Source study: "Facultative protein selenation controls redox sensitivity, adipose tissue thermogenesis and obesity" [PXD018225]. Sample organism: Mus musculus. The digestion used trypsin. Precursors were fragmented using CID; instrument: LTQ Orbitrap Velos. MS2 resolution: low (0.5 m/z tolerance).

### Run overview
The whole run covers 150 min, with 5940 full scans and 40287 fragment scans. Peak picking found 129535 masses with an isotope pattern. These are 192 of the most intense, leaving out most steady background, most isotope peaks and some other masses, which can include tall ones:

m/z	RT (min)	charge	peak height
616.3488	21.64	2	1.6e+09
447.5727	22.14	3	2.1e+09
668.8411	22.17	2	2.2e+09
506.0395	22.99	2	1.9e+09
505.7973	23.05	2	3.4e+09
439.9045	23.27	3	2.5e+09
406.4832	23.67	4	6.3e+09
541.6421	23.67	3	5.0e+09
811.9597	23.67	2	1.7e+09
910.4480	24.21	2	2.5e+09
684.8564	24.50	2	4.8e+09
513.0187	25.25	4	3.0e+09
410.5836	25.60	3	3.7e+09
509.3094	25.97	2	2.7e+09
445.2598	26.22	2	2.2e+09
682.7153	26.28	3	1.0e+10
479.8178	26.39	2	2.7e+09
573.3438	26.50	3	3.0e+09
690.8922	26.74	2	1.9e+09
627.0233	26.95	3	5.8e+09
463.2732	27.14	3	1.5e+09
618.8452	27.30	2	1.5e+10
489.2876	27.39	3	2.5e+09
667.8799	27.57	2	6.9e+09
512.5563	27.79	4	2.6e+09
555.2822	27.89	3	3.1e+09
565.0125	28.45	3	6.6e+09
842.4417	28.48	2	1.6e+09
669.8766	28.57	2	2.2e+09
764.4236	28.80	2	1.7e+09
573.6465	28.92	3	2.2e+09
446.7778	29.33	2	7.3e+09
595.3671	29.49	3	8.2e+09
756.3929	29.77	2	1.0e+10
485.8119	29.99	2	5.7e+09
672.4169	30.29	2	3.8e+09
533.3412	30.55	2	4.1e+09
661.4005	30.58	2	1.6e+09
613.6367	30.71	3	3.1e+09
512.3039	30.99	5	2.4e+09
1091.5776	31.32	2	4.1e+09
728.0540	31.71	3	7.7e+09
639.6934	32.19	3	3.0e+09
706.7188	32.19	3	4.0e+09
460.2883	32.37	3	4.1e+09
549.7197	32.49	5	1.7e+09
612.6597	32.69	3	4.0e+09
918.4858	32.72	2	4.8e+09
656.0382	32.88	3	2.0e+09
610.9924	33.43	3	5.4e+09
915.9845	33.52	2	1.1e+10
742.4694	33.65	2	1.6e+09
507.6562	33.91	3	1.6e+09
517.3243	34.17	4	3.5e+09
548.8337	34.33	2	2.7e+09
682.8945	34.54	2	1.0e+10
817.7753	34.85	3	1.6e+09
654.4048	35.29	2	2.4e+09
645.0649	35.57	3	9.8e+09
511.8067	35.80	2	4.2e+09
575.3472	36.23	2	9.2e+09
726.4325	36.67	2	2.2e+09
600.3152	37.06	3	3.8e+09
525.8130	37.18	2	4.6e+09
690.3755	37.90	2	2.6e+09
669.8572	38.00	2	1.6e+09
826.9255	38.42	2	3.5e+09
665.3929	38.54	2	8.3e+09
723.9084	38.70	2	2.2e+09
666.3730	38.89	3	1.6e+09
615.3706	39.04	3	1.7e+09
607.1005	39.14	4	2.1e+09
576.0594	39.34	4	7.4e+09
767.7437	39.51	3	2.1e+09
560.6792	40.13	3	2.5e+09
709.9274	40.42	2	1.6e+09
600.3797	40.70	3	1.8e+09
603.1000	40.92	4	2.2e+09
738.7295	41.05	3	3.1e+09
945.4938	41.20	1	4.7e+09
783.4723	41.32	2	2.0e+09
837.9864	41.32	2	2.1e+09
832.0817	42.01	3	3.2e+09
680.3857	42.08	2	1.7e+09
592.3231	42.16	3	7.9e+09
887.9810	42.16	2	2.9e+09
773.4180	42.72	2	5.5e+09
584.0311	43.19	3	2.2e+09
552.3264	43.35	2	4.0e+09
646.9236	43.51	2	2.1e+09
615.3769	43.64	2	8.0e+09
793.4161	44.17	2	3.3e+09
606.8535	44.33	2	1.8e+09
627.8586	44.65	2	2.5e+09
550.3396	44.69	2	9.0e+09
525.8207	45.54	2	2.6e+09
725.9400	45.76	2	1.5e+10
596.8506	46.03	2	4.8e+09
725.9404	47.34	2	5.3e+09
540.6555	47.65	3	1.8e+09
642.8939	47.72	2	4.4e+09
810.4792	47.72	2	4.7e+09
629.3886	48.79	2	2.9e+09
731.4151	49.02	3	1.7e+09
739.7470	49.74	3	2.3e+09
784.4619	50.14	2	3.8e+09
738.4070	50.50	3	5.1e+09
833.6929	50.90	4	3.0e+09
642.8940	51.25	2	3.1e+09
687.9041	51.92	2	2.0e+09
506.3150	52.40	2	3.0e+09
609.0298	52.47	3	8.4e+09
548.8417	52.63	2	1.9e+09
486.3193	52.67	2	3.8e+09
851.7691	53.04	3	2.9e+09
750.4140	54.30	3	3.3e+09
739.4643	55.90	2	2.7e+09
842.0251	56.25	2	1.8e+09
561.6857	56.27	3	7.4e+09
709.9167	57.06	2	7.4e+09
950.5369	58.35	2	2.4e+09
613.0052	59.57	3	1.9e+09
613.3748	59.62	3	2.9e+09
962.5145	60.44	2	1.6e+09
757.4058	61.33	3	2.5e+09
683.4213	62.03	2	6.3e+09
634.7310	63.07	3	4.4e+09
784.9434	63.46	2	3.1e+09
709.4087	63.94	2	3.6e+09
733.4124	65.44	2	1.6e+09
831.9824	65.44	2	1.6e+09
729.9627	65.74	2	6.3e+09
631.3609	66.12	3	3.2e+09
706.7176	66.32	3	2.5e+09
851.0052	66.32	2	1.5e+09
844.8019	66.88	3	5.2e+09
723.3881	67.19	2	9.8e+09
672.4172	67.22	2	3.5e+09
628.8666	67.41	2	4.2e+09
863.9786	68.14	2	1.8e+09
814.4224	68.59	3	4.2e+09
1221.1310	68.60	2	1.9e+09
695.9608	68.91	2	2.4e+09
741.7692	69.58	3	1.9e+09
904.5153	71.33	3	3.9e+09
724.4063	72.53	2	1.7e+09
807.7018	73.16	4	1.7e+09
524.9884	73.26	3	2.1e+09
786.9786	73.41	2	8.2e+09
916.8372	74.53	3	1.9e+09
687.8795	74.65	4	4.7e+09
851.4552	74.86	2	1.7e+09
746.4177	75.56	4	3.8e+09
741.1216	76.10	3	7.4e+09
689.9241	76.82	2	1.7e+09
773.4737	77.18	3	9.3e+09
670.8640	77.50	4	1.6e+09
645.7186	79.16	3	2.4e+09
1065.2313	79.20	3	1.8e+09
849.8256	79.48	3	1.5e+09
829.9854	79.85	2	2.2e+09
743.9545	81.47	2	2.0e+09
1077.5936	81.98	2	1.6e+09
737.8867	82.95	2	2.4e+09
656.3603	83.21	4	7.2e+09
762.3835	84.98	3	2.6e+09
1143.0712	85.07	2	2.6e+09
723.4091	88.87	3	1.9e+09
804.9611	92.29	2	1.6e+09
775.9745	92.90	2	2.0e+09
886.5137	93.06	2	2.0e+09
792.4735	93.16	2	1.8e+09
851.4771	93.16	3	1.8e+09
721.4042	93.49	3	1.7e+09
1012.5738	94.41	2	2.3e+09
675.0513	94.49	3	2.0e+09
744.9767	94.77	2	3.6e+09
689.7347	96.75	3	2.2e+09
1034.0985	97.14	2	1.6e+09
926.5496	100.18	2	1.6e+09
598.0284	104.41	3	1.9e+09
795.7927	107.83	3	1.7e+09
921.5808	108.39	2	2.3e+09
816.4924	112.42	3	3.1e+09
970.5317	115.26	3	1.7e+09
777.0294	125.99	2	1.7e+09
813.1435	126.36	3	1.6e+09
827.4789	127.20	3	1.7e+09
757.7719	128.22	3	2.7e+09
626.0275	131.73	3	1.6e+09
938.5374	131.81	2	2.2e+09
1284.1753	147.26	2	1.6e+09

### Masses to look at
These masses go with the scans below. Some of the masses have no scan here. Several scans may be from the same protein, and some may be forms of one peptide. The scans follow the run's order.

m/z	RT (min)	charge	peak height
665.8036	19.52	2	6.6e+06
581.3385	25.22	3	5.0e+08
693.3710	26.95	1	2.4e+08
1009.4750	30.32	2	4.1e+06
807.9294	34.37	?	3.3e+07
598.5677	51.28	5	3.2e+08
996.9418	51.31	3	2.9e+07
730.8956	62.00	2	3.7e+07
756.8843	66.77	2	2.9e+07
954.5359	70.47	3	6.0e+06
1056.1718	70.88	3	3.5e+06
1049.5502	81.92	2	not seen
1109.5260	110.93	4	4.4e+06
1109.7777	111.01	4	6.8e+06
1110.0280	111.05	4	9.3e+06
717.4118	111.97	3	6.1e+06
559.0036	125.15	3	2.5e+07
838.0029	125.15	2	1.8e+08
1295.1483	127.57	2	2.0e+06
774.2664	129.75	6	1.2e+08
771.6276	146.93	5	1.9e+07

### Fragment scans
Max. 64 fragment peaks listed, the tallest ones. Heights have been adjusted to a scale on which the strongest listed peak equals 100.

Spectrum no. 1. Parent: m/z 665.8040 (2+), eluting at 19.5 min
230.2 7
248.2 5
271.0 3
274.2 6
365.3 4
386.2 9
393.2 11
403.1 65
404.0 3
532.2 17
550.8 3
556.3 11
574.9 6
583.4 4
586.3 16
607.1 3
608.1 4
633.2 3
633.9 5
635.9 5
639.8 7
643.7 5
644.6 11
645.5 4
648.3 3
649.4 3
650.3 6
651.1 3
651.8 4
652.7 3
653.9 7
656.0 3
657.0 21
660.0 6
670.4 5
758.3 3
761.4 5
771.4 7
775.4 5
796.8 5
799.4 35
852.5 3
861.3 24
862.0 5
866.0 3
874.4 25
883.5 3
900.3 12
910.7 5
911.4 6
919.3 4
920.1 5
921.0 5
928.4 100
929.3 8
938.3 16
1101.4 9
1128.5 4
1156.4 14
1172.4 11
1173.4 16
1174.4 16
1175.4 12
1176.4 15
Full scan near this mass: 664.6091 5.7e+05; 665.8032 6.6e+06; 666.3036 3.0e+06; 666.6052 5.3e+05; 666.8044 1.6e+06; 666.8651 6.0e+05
Likeliest peptide: [+229.1629]-YYNEEC[+125.0477]R, very strong
Fragment ions: 403.1: y2 | 532.2: y3 | 775.4: y5 | 938.3: y6 | 393.2: b1 | 556.3: b2 | 670.4: b3 | 799.4: b4 | 928.4: b5 | 1156.4: b6 | 386.2: y2-NH3 | 758.3: y5-NH3 | 911.4: b5-NH3 | 365.3: a1 | 1128.5: a6 | 657.0: parent-H2O++ | 404.0: y2 isotope | 929.3: b5 isotope

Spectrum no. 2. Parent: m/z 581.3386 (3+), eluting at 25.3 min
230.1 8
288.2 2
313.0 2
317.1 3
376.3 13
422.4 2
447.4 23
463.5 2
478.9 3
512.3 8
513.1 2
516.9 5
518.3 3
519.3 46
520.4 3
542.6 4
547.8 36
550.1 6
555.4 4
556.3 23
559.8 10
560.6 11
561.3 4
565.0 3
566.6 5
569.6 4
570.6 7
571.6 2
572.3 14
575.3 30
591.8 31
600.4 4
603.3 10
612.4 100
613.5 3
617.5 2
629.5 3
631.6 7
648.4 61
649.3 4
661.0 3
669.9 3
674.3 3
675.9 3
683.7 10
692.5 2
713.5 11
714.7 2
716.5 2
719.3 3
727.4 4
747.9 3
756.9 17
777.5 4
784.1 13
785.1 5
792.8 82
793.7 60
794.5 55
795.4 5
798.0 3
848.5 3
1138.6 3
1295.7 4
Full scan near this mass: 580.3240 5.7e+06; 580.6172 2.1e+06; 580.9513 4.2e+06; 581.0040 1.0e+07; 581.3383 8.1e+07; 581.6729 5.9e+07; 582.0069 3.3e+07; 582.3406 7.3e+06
Likeliest peptide: no peptide assigned

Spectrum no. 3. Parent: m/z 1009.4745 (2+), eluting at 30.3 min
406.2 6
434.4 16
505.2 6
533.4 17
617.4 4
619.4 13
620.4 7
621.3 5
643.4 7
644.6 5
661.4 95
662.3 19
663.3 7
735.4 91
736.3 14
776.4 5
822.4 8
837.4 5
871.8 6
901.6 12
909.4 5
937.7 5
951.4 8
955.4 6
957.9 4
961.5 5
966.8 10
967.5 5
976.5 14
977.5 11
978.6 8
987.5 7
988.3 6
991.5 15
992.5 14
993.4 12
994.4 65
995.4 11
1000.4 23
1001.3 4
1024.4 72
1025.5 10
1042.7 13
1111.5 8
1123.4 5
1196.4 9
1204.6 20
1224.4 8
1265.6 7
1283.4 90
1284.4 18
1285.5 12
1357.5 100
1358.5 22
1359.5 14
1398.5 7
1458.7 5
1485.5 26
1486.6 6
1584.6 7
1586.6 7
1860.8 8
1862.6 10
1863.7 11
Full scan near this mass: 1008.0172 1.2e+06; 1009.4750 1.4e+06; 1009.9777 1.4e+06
Likeliest peptide: [+229.1629]-GFVSDSSDSMDTGAGSIR, very strong
Fragment ions: 661.4: y7 | 776.4: y8 | 994.4: y10 | 1196.4: y12 | 1283.4: y13 | 1398.5: y14 | 1485.5: y15 | 1584.6: y16 | 434.4: b2 | 533.4: b3 | 735.4: b5 | 822.4: b6 | 909.4: b7 | 1024.4: b8 | 1111.5: b9 | 1357.5: b11 | 1458.7: b12 | 1586.6: b14 | 643.4: y7-H2O | 976.5: y10-H2O | 1265.6: y13-H2O | 1224.4: b10-H2O | 406.2: a2 | 505.2: a3 | 1000.4: parent-H2O++ | 662.3: y7 isotope | 736.3: b5 isotope | 977.5: y10-H2O isotope | 995.4: y10 isotope | 1025.5: b8 isotope | 1284.4: y13 isotope | 1358.5: b11 isotope | 1486.6: y15 isotope

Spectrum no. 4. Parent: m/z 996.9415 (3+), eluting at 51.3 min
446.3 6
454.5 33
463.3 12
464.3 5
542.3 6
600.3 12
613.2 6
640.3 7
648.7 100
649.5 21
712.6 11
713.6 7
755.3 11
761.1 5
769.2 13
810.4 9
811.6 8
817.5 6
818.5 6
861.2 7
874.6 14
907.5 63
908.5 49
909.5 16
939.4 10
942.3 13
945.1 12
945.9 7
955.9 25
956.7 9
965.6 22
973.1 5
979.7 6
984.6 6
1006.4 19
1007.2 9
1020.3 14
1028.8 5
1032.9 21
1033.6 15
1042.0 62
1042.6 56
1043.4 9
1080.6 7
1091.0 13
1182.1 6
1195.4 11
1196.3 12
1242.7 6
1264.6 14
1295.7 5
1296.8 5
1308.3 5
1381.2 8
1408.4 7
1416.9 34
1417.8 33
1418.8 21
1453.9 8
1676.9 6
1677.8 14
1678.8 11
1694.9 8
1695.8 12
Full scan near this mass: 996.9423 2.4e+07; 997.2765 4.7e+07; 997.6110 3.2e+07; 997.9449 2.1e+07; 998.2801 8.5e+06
Likeliest peptide: [+229.1629]-K[+229.1629]QLVRPDQLPIYTAPPLHSK[+229.1629], very strong
Fragment ions: 463.3: y2 | 600.3: y3 | 810.4: y5 | 907.5: y6 | 454.5: y6++ | 1242.7: y9 | 542.3: b5++ | 1295.7: b7 | 648.7: b7++ | 712.6: b8++ | 769.2: b9++ | 817.5: b10++ | 955.9: b12++ | 1006.4: b13++ | 1042.0: b14++ | 1195.4: b17++ | 446.3: y2-NH3 | 1676.9: y13-NH3 | 1032.9: b14-H2O++ | 1296.8: b7 isotope

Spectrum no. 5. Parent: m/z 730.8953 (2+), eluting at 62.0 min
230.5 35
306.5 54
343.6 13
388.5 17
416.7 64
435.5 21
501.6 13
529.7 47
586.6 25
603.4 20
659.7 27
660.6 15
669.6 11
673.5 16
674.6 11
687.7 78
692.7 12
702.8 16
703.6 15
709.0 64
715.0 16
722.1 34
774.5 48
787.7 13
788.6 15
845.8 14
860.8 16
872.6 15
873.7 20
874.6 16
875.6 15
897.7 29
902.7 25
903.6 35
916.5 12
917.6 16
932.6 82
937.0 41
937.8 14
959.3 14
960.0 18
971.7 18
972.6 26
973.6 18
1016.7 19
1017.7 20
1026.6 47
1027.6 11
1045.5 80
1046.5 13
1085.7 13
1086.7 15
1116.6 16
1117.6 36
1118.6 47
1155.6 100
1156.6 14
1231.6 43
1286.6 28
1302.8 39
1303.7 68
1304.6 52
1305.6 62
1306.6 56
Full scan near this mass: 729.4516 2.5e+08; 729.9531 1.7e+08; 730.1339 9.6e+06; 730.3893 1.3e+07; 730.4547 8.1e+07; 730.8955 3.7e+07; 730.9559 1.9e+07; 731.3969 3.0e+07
Likeliest peptide: [+229.1629]-WLGTPIEEMR, very strong
Fragment ions: 306.5: y2 | 435.5: y3 | 774.5: y6 | 932.6: y8 | 1045.5: y9 | 586.6: b3 | 687.7: b4 | 897.7: b6 | 1026.6: b7 | 1155.6: b8 | 1286.6: b9 | 669.6: b4-H2O | 501.6: a2 | 722.1: parent-H2O++ | 1027.6: b7 isotope | 1046.5: y9 isotope | 1156.6: b8 isotope

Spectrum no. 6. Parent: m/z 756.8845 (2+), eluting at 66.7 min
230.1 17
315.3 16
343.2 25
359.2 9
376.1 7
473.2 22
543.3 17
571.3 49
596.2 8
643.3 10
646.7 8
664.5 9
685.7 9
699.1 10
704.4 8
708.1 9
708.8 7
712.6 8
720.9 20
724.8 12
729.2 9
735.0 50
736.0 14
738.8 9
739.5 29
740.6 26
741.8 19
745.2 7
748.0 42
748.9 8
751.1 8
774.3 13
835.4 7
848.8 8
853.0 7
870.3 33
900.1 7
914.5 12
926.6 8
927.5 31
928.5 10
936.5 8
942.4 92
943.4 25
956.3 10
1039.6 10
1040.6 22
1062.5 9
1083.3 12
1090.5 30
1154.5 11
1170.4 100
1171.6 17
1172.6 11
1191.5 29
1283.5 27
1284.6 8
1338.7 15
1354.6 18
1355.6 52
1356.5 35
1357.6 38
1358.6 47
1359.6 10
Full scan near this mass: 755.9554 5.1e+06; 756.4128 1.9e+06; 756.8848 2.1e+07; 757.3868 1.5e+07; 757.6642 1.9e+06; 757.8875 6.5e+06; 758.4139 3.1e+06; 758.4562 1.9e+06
Likeliest peptide: [+229.1629]-LC[+125.0477]PAMGYTFR, very strong
Fragment ions: 643.3: y5 | 774.3: y6 | 942.4: y8 | 1170.4: y9 | 343.2: b1 | 571.3: b2 | 739.5: b4 | 870.3: b5 | 927.5: b6 | 1090.5: b7 | 1191.5: b8 | 1338.7: b9 | 315.3: a1 | 543.3: a2 | 748.0: parent-H2O++ | 928.5: b6 isotope | 943.4: y8 isotope | 1171.6: y9 isotope

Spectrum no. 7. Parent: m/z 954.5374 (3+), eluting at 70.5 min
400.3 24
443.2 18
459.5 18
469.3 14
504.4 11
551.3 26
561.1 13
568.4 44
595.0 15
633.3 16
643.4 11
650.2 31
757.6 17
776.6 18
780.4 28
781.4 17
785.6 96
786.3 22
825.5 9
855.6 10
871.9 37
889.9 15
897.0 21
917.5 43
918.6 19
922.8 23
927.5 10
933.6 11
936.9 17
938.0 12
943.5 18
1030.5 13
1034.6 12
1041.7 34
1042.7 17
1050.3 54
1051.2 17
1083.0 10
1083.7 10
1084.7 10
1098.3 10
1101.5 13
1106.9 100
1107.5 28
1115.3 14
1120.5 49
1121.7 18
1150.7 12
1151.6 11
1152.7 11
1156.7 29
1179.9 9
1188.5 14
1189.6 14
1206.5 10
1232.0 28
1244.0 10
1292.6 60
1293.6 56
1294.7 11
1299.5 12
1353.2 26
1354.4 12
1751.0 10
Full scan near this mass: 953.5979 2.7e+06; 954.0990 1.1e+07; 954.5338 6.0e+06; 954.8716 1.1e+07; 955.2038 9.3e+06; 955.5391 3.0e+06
Likeliest peptide: [+229.1629]-AVC[+47.9847]VLK[+229.1629]GDGPVQGTIHFEQK[+229.1629], strong
Fragment ions: 504.4: y2 | 633.3: y3 | 780.4: y4 | 917.5: y5 | 459.5: y5++ | 1030.5: y6 | 1188.5: y8 | 595.0: y8++ | 785.6: y12++ | 871.9: y14++ | 1050.3: y15++ | 1106.9: y16++ | 1232.0: y18++ | 400.3: b2 | 551.3: b3 | 650.2: b4 | 1120.5: b6 | 1292.6: b8 | 1041.7: b16++ | 1115.3: b17++ | 1179.9: b18++ | 1244.0: b19++ | 781.4: y4 isotope | 918.6: y5 isotope | 1121.7: b6 isotope | 1189.6: y8 isotope | 1293.6: b8 isotope

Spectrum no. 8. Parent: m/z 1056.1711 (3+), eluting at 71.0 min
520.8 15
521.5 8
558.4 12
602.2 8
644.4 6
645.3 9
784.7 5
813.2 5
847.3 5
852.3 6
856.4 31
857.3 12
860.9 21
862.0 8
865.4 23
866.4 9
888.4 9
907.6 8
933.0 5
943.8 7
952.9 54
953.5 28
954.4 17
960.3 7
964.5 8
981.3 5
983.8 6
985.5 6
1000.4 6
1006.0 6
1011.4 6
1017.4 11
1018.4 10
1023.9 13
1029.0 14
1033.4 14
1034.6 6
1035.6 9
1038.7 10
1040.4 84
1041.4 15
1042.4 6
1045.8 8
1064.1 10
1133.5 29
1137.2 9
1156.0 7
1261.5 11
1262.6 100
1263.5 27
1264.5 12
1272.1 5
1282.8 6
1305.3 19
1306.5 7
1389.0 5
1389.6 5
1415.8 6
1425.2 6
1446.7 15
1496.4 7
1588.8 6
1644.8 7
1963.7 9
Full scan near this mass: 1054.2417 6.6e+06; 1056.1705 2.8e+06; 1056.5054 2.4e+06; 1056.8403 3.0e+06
Likeliest peptide: [+229.1629]-TISIDENMEPSPTGDFYPSPNSPAAGSR, strong
Fragment ions: 558.4: y6 | 645.3: y7 | 856.4: y9 | 1040.4: y11 | 520.8: y11++ | 602.2: y12++ | 860.9: y17++ | 952.9: y19++ | 1017.4: y20++ | 644.4: b4 | 888.4: b6 | 1133.5: b8 | 1262.6: b9 | 1446.7: b11 | 1644.8: b13 | 1963.7: b16 | 1064.1: b17++ | 1156.0: b19++ | 1261.5: b21++ | 1305.3: b22++ | 1389.0: b24++ | 943.8: y19-H2O++ | 985.5: b7-NH3 | 1415.8: b25-H2O++ | 857.3: y9 isotope | 1041.4: y11 isotope | 1263.5: b9 isotope

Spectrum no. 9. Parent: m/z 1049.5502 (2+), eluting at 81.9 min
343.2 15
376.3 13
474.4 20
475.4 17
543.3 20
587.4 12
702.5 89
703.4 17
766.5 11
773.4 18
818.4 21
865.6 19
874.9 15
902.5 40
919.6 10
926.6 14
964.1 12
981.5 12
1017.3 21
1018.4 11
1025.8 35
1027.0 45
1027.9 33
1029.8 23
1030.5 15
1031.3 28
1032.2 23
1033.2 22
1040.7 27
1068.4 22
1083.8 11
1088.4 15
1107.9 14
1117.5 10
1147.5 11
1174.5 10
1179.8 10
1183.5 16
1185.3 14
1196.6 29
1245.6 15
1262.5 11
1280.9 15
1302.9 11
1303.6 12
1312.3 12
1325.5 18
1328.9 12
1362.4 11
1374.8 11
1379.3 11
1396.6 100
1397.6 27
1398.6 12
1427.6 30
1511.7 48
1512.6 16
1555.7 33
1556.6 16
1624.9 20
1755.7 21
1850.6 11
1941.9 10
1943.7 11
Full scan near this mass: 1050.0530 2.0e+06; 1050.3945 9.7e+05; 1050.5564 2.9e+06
Likeliest peptide: [+229.1629]-LMIDAEQSYFQPAISR, very strong
Fragment ions: 543.3: y5 | 818.4: y7 | 981.5: y8 | 1068.4: y9 | 1196.6: y10 | 1325.5: y11 | 1396.6: y12 | 1511.7: y13 | 1624.9: y14 | 1755.7: y15 | 343.2: b1 | 474.4: b2 | 587.4: b3 | 702.5: b4 | 773.4: b5 | 902.5: b6 | 1030.5: b7 | 1117.5: b8 | 1427.6: b10 | 1555.7: b11 | 1262.5: b9-H2O | 1040.7: parent-H2O++ | 703.4: b4 isotope | 1397.6: y12 isotope | 1512.6: y13 isotope | 1556.6: b11 isotope

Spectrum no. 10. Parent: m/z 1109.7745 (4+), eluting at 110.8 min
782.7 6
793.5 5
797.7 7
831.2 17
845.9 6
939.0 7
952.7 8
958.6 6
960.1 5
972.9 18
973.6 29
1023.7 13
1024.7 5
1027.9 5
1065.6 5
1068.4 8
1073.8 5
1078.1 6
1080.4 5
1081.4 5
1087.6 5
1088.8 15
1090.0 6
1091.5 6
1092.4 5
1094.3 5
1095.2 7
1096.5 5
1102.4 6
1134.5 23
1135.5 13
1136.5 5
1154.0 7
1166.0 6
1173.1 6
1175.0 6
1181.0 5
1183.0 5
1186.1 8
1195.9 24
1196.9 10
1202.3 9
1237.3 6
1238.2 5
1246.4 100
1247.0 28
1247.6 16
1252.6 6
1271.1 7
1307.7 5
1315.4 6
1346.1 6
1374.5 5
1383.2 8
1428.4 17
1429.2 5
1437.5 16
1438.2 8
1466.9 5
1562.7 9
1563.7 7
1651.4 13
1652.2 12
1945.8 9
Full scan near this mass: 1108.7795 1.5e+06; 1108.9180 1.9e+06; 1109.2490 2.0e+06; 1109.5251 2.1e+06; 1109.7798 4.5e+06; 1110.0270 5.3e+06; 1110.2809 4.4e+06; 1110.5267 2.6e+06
Likeliest peptide: [+229.1629]-SQ[+0.9840]DC[+125.0477]EALGESEWDLDK[+229.1629]TPGC[+125.0477]PTTEPSDTAFLLDR, weak
Fragment ions: 1134.5: y10 | 1562.7: y14 | 972.9: y17++ | 1023.7: y18++ | 1202.3: y19++ | 1466.9: y23++ | 1102.4: b7 | 1195.9: b16++ | 1246.4: b17++ | 1437.5: b20++ | 1135.5: y10 isotope | 1563.7: y14 isotope

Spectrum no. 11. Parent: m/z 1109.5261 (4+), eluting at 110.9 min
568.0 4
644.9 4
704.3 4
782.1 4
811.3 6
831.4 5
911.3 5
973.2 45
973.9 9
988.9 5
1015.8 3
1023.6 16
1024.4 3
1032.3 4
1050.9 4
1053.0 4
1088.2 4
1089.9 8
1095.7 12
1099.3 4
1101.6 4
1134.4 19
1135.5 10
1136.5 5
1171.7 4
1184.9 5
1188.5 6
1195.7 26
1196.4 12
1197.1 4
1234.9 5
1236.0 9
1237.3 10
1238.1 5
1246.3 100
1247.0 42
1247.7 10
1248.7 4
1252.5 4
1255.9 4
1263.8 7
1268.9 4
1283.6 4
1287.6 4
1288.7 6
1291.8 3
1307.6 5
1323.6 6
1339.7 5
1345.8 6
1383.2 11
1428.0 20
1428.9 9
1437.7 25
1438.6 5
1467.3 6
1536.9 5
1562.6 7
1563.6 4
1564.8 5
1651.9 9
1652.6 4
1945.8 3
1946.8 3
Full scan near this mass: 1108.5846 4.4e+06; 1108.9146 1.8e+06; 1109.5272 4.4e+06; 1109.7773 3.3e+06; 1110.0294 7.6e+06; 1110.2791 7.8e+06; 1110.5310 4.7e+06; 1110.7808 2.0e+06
Likeliest peptide: [+229.1629]-SQDC[+125.0477]EALGESEWDLDK[+229.1629]TPGC[+125.0477]PTTEPSDTAFLLDR, strong
Fragment ions: 1134.4: y10 | 1562.6: y14 | 973.2: y17++ | 1023.6: y18++ | 1101.6: b7 | 1287.6: b9 | 1195.7: b16++ | 1246.3: b17++ | 1237.3: b17-H2O++ | 1428.0: b20-H2O++ | 1135.5: y10 isotope | 1563.6: y14 isotope

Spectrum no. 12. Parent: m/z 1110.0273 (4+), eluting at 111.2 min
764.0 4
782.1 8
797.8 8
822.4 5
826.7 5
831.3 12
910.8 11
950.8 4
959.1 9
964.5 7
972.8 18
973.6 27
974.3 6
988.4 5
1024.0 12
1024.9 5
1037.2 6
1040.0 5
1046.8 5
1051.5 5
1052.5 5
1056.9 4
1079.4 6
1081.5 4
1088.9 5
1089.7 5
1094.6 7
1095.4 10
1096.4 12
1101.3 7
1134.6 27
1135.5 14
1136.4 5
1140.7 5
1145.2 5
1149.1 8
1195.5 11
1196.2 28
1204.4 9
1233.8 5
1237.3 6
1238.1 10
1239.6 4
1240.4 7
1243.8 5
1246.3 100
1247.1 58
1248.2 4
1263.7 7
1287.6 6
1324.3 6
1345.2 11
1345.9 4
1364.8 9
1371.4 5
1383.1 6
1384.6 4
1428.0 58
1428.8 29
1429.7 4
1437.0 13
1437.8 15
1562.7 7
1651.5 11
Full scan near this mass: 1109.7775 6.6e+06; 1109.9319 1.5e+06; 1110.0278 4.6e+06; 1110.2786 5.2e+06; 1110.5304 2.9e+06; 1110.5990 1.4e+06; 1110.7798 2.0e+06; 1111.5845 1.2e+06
Likeliest peptide: [+229.1629]-SQDC[+125.0477]EALGESEWDLDK[+229.1629]TPGC[+125.0477]PTTEPSDTAFLLDR as its M+2 isotope, strong
Fragment ions: 1134.6: y10 | 1263.7: y11 | 1364.8: y12 | 1562.7: y14 | 782.1: y14++ | 988.4: b6 | 1287.6: b9 | 1195.5: b16++ | 1246.3: b17++ | 1437.0: b20++ | 1651.5: b24++ | 1428.0: b20-H2O++ | 1135.5: y10 isotope

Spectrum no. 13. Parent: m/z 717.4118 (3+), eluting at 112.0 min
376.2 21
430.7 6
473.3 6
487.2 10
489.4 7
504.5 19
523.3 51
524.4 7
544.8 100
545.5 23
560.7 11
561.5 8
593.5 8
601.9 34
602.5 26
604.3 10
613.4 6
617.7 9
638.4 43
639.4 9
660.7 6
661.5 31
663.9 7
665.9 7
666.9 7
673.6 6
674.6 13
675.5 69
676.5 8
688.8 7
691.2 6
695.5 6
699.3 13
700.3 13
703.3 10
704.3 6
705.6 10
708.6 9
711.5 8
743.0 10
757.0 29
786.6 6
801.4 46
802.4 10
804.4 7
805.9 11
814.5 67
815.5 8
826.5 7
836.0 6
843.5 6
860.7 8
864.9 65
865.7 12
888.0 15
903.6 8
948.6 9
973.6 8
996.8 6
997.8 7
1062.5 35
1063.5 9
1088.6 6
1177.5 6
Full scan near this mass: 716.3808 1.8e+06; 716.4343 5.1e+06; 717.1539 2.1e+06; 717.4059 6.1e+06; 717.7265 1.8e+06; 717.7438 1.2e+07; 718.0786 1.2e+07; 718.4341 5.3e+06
Likeliest peptide: [+229.1629]-RFITLIDNFYDFK[+229.1629], very strong
Fragment ions: 376.2: y1 | 523.3: y2 | 638.4: y3 | 801.4: y4 | 948.6: y5 | 1062.5: y6 | 1177.5: y7 | 860.7: b5 | 430.7: b5++ | 973.6: b6 | 487.2: b6++ | 1088.6: b7 | 544.8: b7++ | 601.9: b8++ | 675.5: b9++ | 757.0: b10++ | 814.5: b11++ | 888.0: b12++ | 843.5: b5-NH3 | 711.5: parent-H2O+++ | 524.4: y2 isotope | 639.4: y3 isotope | 802.4: y4 isotope | 1063.5: y6 isotope

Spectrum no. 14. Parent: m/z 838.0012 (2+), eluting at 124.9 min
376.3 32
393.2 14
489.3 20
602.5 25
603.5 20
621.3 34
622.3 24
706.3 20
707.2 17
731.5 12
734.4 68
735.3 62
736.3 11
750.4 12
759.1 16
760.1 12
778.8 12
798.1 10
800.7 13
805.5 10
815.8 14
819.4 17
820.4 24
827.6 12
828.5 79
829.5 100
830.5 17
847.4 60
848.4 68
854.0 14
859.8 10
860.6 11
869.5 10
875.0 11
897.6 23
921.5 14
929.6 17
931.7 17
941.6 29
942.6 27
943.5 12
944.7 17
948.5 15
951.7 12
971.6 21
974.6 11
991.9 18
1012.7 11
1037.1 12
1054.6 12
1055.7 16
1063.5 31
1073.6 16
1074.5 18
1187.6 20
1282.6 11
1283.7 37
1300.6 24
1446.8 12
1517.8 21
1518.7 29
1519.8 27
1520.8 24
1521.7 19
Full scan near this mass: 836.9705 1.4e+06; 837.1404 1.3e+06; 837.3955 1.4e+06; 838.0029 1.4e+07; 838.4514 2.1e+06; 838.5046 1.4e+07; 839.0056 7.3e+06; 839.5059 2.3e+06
Likeliest peptide: [+229.1629]-YC[+125.0477]LLPEILK[+229.1629], very strong
Fragment ions: 376.3: y1 | 489.3: y2 | 602.5: y3 | 731.5: y4 | 828.5: y5 | 941.6: y6 | 1054.6: y7 | 1282.6: y8 | 393.2: b1 | 621.3: b2 | 734.4: b3 | 847.4: b4 | 1073.6: b6 | 706.3: a3 | 819.4: a4

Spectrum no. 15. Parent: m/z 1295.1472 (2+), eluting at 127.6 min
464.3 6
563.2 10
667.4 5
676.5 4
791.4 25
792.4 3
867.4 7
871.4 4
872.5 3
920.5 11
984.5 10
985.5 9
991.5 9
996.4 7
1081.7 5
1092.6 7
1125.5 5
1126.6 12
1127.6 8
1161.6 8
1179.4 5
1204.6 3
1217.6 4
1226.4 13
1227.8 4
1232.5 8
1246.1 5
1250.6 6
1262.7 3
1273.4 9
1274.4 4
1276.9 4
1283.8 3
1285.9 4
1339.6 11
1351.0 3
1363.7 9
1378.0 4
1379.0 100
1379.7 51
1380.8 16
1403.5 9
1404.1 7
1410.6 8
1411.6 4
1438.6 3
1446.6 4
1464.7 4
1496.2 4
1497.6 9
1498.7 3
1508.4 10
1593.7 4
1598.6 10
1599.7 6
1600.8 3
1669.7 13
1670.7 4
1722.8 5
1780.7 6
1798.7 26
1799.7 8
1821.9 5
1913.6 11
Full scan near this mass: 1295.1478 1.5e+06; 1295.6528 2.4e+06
Likeliest peptide: [+229.1629]-YAVLDEATSALTEEAESELYR, very strong
Fragment ions: 667.4: y5 | 867.4: y7 | 996.4: y8 | 1125.5: y9 | 1226.4: y10 | 1339.6: y11 | 1410.6: y12 | 1497.6: y13 | 1598.6: y14 | 1669.7: y15 | 1798.7: y16 | 1913.6: y17 | 464.3: b2 | 563.2: b3 | 676.5: b4 | 791.4: b5 | 920.5: b6 | 991.5: b7 | 1092.6: b8 | 1179.4: b9 | 1250.6: b10 | 1363.7: b11 | 1464.7: b12 | 1593.7: b13 | 1722.8: b14 | 1780.7: y16-H2O | 1161.6: b9-H2O | 1232.5: b10-H2O | 792.4: b5 isotope | 1411.6: y12 isotope | 1498.7: y13 isotope | 1599.7: y14 isotope | 1670.7: y15 isotope | 1799.7: y16 isotope

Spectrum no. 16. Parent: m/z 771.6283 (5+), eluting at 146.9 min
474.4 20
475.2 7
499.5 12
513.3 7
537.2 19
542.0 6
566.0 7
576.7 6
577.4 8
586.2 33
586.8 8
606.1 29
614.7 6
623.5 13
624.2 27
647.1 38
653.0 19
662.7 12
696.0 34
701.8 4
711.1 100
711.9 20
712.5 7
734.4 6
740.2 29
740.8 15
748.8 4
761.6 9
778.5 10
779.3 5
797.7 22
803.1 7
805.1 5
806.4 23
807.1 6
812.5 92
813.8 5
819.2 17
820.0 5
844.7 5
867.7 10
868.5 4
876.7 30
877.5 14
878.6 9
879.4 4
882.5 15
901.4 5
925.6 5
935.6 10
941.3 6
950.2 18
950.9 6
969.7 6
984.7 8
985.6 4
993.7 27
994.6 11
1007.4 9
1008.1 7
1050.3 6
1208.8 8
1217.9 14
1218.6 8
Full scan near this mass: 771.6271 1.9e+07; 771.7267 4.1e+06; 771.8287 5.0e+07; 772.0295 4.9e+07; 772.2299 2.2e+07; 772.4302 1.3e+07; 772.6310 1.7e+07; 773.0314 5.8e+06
Likeliest peptide: [+229.1629]-EDLGK[+229.1629]EIHDLFLSFDDTPLGAASLAQVHK[+229.1629], very strong
Fragment ions: 513.3: y2 | 542.0: y8++ | 577.4: y9++ | 606.1: y10++ | 662.7: y11++ | 711.1: y12++ | 761.6: y13++ | 819.2: y14++ | 876.7: y15++ | 950.2: y16++ | 1050.3: y18++ | 474.4: b2 | 566.0: b6++ | 748.8: b9++ | 805.1: b10++ | 1217.9: b17++ | 812.5: b17+++ | 882.5: b19+++ | 1208.8: b17-H2O++ | 993.7: y17++ or y7-H2O

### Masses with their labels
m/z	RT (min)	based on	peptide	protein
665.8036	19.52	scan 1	[+229.1629]-YYNEEC[+125.0477]R	Parg
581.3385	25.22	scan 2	unlabelled	-
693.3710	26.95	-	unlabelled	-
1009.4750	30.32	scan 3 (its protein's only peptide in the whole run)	[+229.1629]-GFVSDSSDSMDTGAGSIR	Atp5if1 (rests on one peptide)
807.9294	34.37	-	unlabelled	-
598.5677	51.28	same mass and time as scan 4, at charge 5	[+229.1629]-K[+229.1629]QLVRPDQLPIYTAPPLHSK[+229.1629]	Apool
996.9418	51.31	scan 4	[+229.1629]-K[+229.1629]QLVRPDQLPIYTAPPLHSK[+229.1629]	Apool
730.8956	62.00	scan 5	[+229.1629]-WLGTPIEEMR	Parg
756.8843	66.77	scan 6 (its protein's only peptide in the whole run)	[+229.1629]-LC[+125.0477]PAMGYTFR	Fndc3b (rests on one peptide)
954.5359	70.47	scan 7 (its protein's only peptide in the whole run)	[+229.1629]-AVC[+47.9847]VLK[+229.1629]GDGPVQGTIHFEQK[+229.1629]	Sod1 (rests on one peptide)
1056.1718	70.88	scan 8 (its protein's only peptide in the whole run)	[+229.1629]-TISIDENMEPSPTGDFYPSPNSPAAGSR	Nfib (rests on one peptide)
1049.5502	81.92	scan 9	[+229.1629]-LMIDAEQSYFQPAISR	Prodh
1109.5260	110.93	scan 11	[+229.1629]-SQDC[+125.0477]EALGESEWDLDK[+229.1629]TPGC[+125.0477]PTTEPSDTAFLLDR	Abcd4
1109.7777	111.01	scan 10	[+229.1629]-SQ[+0.9840]DC[+125.0477]EALGESEWDLDK[+229.1629]TPGC[+125.0477]PTTEPSDTAFLLDR (only a guess)	Abcd4, if the peptide is right
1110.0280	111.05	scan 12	[+229.1629]-SQDC[+125.0477]EALGESEWDLDK[+229.1629]TPGC[+125.0477]PTTEPSDTAFLLDR as its M+2 isotope	Abcd4
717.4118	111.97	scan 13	[+229.1629]-RFITLIDNFYDFK[+229.1629]	Afg1l
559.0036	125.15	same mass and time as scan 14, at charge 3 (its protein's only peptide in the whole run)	[+229.1629]-YC[+125.0477]LLPEILK[+229.1629]	Phyh (rests on one peptide)
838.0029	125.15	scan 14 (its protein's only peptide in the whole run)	[+229.1629]-YC[+125.0477]LLPEILK[+229.1629]	Phyh (rests on one peptide)
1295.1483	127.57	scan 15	[+229.1629]-YAVLDEATSALTEEAESELYR	Abcd4
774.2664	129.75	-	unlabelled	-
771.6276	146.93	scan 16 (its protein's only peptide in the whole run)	[+229.1629]-EDLGK[+229.1629]EIHDLFLSFDDTPLGAASLAQVHK[+229.1629]	Adck1 (rests on one peptide)

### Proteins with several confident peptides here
- Scans 1 and 5: 2 peptides of Poly(ADP-ribose) glycohydrolase (Parg, O88622). These scans cover residues 446-455 and 928-934 of its 969 residues.
- Scans 11, 12 and 15: 2 peptides of Lysosomal cobalamin transporter ABCD4 (Abcd4, O89016). These scans cover residues 358-391 and 544-564 of its 606 residues. Scan 10 may belong here too.